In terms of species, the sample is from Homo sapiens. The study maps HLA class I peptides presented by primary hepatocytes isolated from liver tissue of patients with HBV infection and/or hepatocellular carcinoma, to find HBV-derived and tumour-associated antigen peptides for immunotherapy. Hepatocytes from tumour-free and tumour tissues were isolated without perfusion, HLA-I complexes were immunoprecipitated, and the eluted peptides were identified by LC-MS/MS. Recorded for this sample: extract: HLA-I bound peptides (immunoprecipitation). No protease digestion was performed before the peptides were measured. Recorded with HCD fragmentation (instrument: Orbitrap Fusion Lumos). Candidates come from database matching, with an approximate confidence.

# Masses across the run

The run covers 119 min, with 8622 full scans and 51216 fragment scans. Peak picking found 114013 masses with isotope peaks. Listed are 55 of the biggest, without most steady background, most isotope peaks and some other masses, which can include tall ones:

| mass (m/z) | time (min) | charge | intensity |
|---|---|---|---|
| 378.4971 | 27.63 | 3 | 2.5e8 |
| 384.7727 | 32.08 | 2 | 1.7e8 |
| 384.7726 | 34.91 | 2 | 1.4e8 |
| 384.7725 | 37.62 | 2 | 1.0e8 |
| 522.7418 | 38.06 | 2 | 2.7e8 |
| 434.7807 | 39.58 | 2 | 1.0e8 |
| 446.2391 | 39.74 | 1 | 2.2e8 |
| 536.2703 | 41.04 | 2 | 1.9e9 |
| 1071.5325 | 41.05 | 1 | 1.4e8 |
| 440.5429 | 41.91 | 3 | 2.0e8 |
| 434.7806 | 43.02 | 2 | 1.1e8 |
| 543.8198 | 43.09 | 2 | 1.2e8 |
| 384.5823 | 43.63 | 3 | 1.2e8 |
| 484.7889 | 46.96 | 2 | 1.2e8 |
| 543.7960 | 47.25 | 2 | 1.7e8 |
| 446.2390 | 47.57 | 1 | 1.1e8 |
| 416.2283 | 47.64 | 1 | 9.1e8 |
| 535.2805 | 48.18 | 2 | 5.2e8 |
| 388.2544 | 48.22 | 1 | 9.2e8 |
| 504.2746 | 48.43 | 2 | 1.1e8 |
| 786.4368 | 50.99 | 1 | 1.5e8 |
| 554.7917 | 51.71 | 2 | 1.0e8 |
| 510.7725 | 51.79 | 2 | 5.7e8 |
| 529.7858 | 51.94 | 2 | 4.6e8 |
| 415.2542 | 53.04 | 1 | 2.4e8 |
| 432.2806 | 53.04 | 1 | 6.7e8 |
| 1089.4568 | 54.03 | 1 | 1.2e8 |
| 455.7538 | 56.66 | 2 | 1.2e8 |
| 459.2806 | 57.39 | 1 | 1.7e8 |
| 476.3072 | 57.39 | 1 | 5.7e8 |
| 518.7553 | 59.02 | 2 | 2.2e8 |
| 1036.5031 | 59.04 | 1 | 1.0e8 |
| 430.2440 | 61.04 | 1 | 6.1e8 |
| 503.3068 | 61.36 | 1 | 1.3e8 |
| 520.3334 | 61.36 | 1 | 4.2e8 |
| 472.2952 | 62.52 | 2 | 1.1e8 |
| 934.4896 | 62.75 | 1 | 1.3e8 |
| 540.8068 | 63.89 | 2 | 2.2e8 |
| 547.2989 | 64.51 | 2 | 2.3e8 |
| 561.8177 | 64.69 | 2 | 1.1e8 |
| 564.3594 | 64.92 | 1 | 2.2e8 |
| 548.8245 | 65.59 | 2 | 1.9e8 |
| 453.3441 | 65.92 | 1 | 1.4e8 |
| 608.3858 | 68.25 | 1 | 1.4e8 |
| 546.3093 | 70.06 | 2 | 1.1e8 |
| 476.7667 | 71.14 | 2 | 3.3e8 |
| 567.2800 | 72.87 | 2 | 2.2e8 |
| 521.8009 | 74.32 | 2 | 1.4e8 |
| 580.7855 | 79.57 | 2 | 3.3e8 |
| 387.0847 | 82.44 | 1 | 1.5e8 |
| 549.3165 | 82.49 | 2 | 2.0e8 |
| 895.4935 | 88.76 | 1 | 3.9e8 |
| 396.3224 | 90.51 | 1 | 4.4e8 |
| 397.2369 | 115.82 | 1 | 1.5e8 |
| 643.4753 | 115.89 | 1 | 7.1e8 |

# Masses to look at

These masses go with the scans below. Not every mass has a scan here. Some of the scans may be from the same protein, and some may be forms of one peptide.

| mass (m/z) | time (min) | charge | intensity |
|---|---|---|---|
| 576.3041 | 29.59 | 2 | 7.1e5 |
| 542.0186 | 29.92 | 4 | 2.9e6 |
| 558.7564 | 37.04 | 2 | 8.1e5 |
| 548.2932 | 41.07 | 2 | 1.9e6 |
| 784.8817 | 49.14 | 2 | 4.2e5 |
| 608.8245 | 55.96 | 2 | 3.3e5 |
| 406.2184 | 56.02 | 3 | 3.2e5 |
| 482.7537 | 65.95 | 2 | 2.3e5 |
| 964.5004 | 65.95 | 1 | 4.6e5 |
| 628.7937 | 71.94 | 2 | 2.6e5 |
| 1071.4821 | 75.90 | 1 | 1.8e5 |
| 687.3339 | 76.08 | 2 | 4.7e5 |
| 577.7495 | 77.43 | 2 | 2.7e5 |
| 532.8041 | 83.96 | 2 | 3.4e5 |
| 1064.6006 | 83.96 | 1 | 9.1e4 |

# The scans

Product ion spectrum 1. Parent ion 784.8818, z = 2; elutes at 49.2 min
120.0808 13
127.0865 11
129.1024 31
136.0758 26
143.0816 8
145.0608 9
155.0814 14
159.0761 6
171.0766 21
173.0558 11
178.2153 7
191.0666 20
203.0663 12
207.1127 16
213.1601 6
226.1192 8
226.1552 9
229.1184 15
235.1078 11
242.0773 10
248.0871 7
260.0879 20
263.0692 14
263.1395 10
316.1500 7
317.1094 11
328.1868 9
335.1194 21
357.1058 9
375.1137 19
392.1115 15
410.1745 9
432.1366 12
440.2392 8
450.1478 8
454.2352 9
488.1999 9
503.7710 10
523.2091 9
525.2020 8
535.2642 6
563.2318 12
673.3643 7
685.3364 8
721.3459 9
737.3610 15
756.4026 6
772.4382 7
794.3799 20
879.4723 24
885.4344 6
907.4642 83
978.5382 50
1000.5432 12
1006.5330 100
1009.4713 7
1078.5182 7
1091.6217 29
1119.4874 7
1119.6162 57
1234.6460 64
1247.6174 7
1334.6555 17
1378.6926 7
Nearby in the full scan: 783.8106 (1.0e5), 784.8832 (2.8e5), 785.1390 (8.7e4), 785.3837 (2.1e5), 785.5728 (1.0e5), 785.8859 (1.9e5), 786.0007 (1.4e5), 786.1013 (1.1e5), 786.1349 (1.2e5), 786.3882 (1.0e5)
Fragment matches: {"Y immonium": 136.0758, "internal SG": 145.0608, "internal AS": 159.0761, "y2-H2O": 173.0558, "y2": 191.0666, "internal DS": 203.0663, "a2": 207.1127, "internal IV": 213.1601, "internal LD": 229.1184, "b2": 235.1078, "internal DSG-H2O": 242.0773, "y3": 248.0871, "internal DSG": 260.0879, "internal LDS": 316.1500, "y4-H2O": 317.1094, "internal VLD": 328.1868, "y4": 335.1194, "internal DSGD": 375.1137, "y5-H2O": 432.1366, "y5": 450.1478, "b9²⁺": 454.2352, "b10²⁺": 503.7710, "b5": 535.2642, "y6": 563.2318, "b7": 737.3610, "b8": 794.3799, "a9": 879.4723, "b9": 907.4642, "a10": 978.5382, "b10": 1006.5330, "a11": 1091.6217, "b11": 1119.6162, "b12": 1234.6460, "y13": 1247.6174, "y14": 1334.6555, "b14": 1378.6926}
Best hit: YASGRTTGIVLDSGDG [firm]
Source protein: Actin, alpha cardiac muscle 1 (ACTC1, P68032) (or a close relative)

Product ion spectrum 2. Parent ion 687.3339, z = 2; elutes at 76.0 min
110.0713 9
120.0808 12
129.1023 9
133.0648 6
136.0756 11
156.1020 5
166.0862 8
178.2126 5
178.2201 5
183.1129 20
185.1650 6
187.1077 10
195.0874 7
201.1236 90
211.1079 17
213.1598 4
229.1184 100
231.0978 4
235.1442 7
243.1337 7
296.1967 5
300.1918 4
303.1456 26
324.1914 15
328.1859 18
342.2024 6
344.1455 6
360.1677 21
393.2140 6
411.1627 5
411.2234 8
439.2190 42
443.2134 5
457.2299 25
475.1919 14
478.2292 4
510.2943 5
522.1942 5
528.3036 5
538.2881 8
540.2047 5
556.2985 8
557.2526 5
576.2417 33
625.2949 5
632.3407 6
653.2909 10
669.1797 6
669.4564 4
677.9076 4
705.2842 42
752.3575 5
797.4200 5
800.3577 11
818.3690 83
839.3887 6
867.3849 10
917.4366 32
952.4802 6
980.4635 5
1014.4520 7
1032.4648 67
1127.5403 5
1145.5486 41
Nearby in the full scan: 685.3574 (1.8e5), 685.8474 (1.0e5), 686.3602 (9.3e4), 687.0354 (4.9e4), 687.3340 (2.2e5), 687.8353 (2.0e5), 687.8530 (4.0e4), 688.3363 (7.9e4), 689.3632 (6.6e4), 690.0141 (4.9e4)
Fragment matches: {"H immonium": 110.0713, "F immonium": 120.0808, "y1": 166.0862, "internal VI-CO": 185.1650, "internal GH": 195.0874, "a2": 201.1236, "b2-H2O": 211.1079, "internal VI": 213.1598, "b2": 229.1184, "internal ET": 231.0978, "internal LE": 243.1337, "y2": 303.1456, "b3-H2O": 324.1914, "internal VID": 328.1859, "b3": 342.2024, "y3": 360.1677, "internal TDGH": 411.1627, "b4-H2O": 439.2190, "b4": 457.2299, "y4": 475.1919, "a5": 528.3036, "b5-H2O": 538.2881, "b5": 556.2985, "y5": 576.2417, "y6": 705.2842, "y7-H2O": 800.3577, "y7": 818.3690, "y8": 917.4366, "y9-H2O": 1014.4520, "y9": 1032.4648, "y10-H2O": 1127.5403, "y10": 1145.5486}
Best hit: EVIDVLETDGHF [firm]
Source protein: Nucleobindin-1 (NUCB1, Q02818)

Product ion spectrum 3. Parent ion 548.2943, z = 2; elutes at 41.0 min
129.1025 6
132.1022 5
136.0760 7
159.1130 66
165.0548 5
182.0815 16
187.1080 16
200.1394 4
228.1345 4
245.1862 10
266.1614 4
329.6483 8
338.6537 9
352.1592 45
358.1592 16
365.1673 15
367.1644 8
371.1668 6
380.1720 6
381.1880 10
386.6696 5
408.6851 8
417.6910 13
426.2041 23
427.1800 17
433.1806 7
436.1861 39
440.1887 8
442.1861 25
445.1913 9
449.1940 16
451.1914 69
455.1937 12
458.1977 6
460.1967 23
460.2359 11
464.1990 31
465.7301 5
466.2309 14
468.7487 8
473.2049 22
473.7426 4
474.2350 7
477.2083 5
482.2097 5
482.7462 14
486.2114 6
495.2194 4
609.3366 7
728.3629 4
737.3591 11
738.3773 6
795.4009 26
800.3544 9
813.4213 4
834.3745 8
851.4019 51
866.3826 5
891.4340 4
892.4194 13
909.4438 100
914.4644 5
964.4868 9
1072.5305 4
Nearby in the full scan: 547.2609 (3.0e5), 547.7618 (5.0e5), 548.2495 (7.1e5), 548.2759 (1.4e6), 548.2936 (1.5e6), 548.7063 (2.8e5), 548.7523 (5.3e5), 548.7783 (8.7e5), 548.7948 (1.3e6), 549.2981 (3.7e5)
Fragment matches: {"y1": 132.1022, "y2": 245.1862, "b2": 266.1614, "b3": 381.1880, "b8-NH3²⁺": 417.6910, "b8²⁺": 426.2041, "b4-H2O": 460.2359, "b9-H2O²⁺": 473.7426, "b9-NH3²⁺": 474.2350, "b9²⁺": 482.7462, "b7": 737.3591, "b8-NH3": 834.3745, "b8": 851.4019, "b9": 964.4868}
Best hit: KHDPTSANLL [firm]
Source protein: Serine/threonine-protein kinase D2 (PRKD2, Q9BZL6)

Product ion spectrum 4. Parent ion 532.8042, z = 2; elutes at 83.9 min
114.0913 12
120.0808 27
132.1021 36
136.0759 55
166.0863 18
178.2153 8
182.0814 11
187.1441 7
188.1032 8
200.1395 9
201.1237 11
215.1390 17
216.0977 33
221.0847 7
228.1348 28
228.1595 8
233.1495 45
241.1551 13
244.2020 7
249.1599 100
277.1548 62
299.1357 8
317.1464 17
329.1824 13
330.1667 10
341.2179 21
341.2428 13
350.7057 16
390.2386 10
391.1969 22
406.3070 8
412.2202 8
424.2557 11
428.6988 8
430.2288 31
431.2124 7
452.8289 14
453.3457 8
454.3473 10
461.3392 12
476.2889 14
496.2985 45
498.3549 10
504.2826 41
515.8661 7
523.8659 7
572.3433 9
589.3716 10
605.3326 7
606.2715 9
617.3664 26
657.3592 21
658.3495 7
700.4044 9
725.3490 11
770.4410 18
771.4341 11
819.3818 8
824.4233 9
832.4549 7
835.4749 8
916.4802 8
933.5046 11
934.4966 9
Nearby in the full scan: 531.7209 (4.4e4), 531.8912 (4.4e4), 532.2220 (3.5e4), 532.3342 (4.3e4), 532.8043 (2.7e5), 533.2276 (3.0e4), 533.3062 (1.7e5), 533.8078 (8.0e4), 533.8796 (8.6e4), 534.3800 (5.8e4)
Fragment matches: {"y1-H2O": 114.0913, "y1": 132.1021, "Y immonium": 136.0759, "internal TN-CO": 188.1032, "internal LN-CO": 200.1395, "y2-H2O": 215.1390, "internal TN": 216.0977, "internal LN": 228.1348, "y2": 233.1495, "a2": 249.1599, "b2": 277.1548, "internal TNT-H2O": 299.1357, "internal TNT": 317.1464, "y3-H2O": 329.1824, "y3-NH3": 330.1667, "internal LNI": 341.2179, "b3": 390.2386, "internal YLN": 391.1969, "y4-H2O": 430.2288, "y4-NH3": 431.2124, "a4": 476.2889, "b4": 504.2826, "a5": 589.3716, "b5": 617.3664, "y6-H2O": 657.3592, "b6-H2O": 700.4044, "y7-H2O": 770.4410, "b7": 832.4549, "b8-NH3": 916.4802, "b8": 933.5046, "y8-NH3": 934.4966}
Best hit: IYLNITNTL [firm]
Source protein: Transmembrane protein 106B (TMEM106B, Q9NUM4)

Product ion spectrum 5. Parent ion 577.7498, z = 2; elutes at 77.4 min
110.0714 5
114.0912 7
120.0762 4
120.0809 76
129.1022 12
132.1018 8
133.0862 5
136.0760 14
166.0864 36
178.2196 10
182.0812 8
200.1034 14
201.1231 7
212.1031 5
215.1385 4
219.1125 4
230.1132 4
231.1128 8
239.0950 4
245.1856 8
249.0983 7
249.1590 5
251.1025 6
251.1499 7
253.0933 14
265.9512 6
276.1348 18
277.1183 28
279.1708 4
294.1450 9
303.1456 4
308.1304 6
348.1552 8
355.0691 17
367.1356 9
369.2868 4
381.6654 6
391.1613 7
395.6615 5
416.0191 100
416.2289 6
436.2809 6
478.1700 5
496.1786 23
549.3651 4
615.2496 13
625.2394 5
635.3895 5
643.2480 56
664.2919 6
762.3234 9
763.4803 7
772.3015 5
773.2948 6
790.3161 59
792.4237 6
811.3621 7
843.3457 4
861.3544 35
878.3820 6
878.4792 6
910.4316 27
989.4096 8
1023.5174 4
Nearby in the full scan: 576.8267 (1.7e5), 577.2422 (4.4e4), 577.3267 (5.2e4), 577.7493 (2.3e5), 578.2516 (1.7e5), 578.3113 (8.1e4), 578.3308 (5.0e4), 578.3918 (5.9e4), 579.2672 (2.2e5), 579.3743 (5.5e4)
Fragment matches: {"H immonium": 110.0714, "F immonium": 120.0809, "y1": 166.0864, "internal AQ": 200.1034, "internal FA": 219.1125, "b2": 253.0933, "y2-H2O": 276.1348, "y2-NH3": 277.1183, "y2": 294.1450, "y3-NH3": 348.1552, "b3": 367.1356, "internal NEF": 391.1613, "b6²⁺": 395.6615, "b4-H2O": 478.1700, "b4": 496.1786, "a5": 615.2496, "b5-H2O": 625.2394, "b5": 643.2480, "a6": 762.3234, "b6-H2O": 772.3015, "b6-NH3": 773.2948, "b6": 790.3161, "b7-H2O": 843.3457, "b7": 861.3544, "b8": 989.4096}
Best hit: DHNEFFAQF [firm]
Source protein: Lysine-specific histone demethylase 2 (KDM1B, Q8NB78)

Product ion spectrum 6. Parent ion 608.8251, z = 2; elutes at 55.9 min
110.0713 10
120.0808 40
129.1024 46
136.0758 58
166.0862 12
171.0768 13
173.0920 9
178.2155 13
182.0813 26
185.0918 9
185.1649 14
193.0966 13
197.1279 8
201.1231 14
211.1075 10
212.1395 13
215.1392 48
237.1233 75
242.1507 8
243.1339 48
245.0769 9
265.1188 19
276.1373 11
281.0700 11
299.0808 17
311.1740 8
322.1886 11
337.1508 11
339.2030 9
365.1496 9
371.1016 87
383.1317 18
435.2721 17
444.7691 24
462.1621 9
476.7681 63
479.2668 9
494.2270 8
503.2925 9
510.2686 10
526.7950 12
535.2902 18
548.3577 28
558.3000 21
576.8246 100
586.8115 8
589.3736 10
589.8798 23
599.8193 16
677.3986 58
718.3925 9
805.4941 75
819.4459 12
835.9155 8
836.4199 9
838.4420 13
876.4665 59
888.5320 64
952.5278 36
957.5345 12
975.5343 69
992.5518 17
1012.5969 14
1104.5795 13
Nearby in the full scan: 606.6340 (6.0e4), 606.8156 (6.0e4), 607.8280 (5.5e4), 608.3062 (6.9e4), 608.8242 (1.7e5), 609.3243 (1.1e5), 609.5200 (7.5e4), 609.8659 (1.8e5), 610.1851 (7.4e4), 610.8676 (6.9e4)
Fragment matches: {"F immonium": 120.0808, "Y immonium": 136.0758, "y1": 166.0862, "a2": 237.1233, "b2": 265.1188, "y2": 322.1886, "y5²⁺": 339.2030, "y3": 435.2721, "y7-CH4SO²⁺": 444.7691, "y7²⁺": 476.7681, "y4": 548.3577, "y8²⁺": 558.3000, "parent-CH4SO²⁺": 576.8246, "parent-H2O²⁺": 599.8193, "y5": 677.3986, "y6": 805.4941, "y7-CH4SO": 888.5320, "y7": 952.5278}
Best hit: TYM[Oxidation]KEILRF [firm]
Source protein: Sialin (SLC17A5, Q9NRA2)

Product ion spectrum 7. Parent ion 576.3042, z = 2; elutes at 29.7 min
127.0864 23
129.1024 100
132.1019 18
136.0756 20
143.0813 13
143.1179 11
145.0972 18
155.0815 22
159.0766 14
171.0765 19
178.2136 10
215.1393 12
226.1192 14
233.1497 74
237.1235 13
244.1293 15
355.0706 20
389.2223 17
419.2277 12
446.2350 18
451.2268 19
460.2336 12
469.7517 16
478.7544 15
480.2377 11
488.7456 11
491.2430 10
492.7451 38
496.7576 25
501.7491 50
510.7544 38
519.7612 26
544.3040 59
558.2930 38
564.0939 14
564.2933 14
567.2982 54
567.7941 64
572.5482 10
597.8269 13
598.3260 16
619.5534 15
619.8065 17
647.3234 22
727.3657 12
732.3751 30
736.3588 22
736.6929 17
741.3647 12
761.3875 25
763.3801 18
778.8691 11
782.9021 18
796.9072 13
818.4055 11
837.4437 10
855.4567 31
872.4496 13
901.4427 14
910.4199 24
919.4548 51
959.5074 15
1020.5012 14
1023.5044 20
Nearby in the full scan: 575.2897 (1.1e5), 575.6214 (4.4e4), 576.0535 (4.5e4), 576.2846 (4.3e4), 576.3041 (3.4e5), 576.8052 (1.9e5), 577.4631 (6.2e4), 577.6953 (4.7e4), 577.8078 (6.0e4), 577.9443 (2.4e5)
Fragment matches: {"y1": 132.1019, "y2-H2O": 215.1393, "y2": 233.1497, "b3": 389.2223, "b8-H2O²⁺": 451.2268, "b8²⁺": 460.2336, "b9-H2O²⁺": 501.7491, "b9²⁺": 510.7544, "parent-CH4SO²⁺": 544.3040, "parent-H2O²⁺": 567.2982, "parent-NH3²⁺": 567.7941, "b6": 761.3875, "y7": 763.3801, "b7": 818.4055, "b8-CH4SO": 855.4567, "b8-H2O": 901.4427, "y8": 910.4199, "b8": 919.4548, "y9-CH4SO": 959.5074, "b9": 1020.5012, "y9": 1023.5044}
Best hit: KLM[Oxidation]KEDGTTL [firm]
Source protein: Dedicator of cytokinesis protein 2 (DOCK2, Q92608)

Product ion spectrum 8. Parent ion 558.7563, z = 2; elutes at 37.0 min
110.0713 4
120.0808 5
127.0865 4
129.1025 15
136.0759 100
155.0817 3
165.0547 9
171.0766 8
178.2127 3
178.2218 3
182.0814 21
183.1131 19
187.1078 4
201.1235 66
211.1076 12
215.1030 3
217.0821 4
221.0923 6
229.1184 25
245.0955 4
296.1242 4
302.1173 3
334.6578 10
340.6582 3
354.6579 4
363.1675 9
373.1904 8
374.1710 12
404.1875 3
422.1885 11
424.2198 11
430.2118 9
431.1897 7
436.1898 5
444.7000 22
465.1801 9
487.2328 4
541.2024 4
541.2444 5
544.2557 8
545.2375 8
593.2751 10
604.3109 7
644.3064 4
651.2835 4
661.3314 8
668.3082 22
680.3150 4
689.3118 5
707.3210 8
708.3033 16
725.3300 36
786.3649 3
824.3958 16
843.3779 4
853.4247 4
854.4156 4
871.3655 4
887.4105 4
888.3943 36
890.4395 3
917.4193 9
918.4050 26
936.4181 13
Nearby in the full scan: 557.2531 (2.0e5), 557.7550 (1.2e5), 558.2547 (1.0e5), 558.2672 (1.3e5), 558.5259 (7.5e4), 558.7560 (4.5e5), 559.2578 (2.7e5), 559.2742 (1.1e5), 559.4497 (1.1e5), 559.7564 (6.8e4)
Fragment matches: {"internal GP-CO": 127.0865, "Y immonium": 136.0759, "internal GP": 155.0817, "y1": 182.0814, "a2": 201.1235, "b2-H2O": 211.1076, "internal YG": 221.0923, "b2": 229.1184, "internal PM[Oxidation]": 245.0955, "y2": 296.1242, "internal GPM[Oxidation]": 302.1173, "y5²⁺": 334.6578, "y6-NH3²⁺": 354.6579, "y6²⁺": 363.1675, "internal PM[Oxidation]K": 373.1904, "b3-H2O": 374.1710, "y3": 424.2198, "internal GPM[Oxidation]K": 430.2118, "b4-H2O": 431.1897, "y7-NH3²⁺": 436.1898, "y7²⁺": 444.7000, "internal YGPM[Oxidation]": 465.1801, "internal PM[Oxidation]KN": 487.2328, "y5-CH4SO": 604.3109, "y5-NH3": 651.2835, "y6-CH4SO": 661.3314, "y5": 668.3082, "y6-NH3": 708.3033, "y6": 725.3300, "y7-CH4SO": 824.3958, "y7-NH3": 871.3655, "y7": 888.3943, "b8-H2O": 917.4193, "b8-NH3": 918.4050}
Best hit: EVYGPM[Oxidation]KNY [firm]
Source protein: Aminopeptidase N (ANPEP, P15144)

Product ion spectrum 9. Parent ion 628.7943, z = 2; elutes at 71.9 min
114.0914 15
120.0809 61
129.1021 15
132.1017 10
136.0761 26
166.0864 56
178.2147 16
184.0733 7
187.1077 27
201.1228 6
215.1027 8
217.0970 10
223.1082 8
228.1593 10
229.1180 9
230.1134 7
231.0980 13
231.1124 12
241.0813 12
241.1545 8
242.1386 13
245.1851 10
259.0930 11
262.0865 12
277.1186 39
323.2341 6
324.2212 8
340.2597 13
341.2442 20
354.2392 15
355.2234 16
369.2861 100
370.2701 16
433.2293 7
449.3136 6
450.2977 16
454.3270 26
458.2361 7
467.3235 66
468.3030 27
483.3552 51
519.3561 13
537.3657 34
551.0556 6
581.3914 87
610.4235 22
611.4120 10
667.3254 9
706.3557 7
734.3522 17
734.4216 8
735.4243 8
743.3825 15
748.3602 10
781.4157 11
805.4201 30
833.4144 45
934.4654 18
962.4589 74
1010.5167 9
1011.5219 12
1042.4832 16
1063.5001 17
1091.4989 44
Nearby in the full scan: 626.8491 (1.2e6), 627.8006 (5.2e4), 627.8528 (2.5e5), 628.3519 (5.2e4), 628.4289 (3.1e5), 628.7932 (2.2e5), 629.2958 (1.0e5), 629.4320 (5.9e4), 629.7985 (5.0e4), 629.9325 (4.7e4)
Fragment matches: {"F immonium": 120.0809, "y1": 166.0864, "a2": 187.1077, "b2": 215.1027, "y2-H2O": 277.1186, "b4": 458.2361, "a6": 706.3557, "b6": 734.3522, "a7": 805.4201, "b7": 833.4144, "a8": 934.4654, "b8": 962.4589, "y8": 1042.4832, "a9": 1063.5001, "b9": 1091.4989}
Best hit: DVSREFVEEF [firm]
Source protein: Argininosuccinate synthase (ASS1, P00966)

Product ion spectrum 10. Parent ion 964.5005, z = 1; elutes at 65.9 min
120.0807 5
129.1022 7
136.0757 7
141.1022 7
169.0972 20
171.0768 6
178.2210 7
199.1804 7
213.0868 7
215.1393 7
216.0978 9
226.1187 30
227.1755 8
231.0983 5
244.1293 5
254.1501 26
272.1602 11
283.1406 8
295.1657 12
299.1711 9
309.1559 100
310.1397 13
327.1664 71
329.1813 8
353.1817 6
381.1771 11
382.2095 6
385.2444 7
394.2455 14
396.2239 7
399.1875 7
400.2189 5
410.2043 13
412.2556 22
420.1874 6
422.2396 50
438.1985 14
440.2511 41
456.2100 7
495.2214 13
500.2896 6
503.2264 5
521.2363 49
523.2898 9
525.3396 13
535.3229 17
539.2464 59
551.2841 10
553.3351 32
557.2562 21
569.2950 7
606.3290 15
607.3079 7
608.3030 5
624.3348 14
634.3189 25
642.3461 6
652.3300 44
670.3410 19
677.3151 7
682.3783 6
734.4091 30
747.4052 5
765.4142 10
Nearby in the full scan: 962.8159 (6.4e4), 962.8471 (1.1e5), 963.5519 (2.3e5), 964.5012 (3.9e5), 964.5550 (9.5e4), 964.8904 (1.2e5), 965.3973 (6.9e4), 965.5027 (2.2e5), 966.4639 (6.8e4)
Fragment matches: {"Y immonium": 136.0757, "internal PAG": 226.1187, "b2": 231.0983, "internal GTI-H2O": 254.1501, "internal GTI": 272.1602, "y2": 295.1657, "internal TPAG": 327.1664, "b4-H2O": 381.1771, "internal GTIL": 385.2444, "b4": 399.1875, "b5-H2O": 438.1985, "internal PAGTI": 440.2511, "b5": 456.2100, "b6-H2O": 539.2464, "internal PAGTIL": 553.3351, "b6": 557.2562, "a7": 642.3461, "b7-H2O": 652.3300, "b7": 670.3410, "y7": 734.4091, "b8-H2O": 765.4142}
Best hit: ETPAGTILY [good]
Source protein: Argininosuccinate synthase (ASS1, P00966)

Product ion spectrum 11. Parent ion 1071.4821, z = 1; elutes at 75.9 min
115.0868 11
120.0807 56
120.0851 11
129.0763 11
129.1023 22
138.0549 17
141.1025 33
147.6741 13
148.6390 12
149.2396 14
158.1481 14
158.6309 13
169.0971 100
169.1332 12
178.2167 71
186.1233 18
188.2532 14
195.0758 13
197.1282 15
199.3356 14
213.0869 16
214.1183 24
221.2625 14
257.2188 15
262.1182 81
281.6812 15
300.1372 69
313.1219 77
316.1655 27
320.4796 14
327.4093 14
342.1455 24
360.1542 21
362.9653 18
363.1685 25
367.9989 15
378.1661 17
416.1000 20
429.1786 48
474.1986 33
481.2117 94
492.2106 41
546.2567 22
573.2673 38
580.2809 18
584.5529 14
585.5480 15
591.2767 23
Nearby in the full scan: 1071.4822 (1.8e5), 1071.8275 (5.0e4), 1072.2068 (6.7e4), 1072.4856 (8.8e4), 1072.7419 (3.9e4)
Fragment matches: {"F immonium": 120.0807, "internal PAM": 300.1372, "y2": 313.1219, "internal TFN": 363.1685, "b3": 378.1661, "b4-H2O": 474.1986, "y4": 481.2117, "b4": 492.2106, "b5-H2O": 573.2673, "y5": 580.2809, "b5": 591.2767}
Best hit: ETFNVPAMY [firm]
Source protein: Actin, alpha cardiac muscle 1 (ACTC1, P68032) (or a close relative)

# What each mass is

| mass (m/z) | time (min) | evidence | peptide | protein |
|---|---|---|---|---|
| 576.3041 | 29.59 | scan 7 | KLM[Oxidation]KEDGTTL | DOCK2 |
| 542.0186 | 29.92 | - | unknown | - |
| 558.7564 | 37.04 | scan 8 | EVYGPM[Oxidation]KNY | ANPEP |
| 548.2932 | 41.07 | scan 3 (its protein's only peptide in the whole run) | KHDPTSANLL | PRKD2 (rests on one peptide) |
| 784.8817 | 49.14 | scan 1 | YASGRTTGIVLDSGDG | ACTC1 (or a close relative) |
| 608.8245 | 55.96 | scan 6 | TYM[Oxidation]KEILRF | SLC17A5 |
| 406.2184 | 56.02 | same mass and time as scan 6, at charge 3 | TYM[Oxidation]KEILRF | SLC17A5 |
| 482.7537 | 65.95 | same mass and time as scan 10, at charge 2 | ETPAGTILY | ASS1 |
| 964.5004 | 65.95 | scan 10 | ETPAGTILY | ASS1 |
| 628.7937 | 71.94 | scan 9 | DVSREFVEEF | ASS1 |
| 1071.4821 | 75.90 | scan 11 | ETFNVPAMY | ACTC1 (or a close relative) |
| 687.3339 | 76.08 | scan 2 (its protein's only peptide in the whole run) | EVIDVLETDGHF | NUCB1 (rests on one peptide) |
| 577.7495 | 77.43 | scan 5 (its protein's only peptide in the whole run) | DHNEFFAQF | KDM1B (rests on one peptide) |
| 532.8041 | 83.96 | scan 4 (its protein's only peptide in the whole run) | IYLNITNTL | TMEM106B (rests on one peptide) |
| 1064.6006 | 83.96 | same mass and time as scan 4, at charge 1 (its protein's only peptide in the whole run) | IYLNITNTL | TMEM106B (rests on one peptide) |

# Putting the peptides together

- Scans 1 and 11: 2 peptides of Actin, alpha cardiac muscle 1 (ACTC1, P68032). These scans cover residues 127-135 and 145-160 of its 377 residues. Each could also come from a close relative.
- Scans 9 and 10: 2 peptides of Argininosuccinate synthase (ASS1, P00966). These scans cover residues 63-72 and 283-291 of its 412 residues.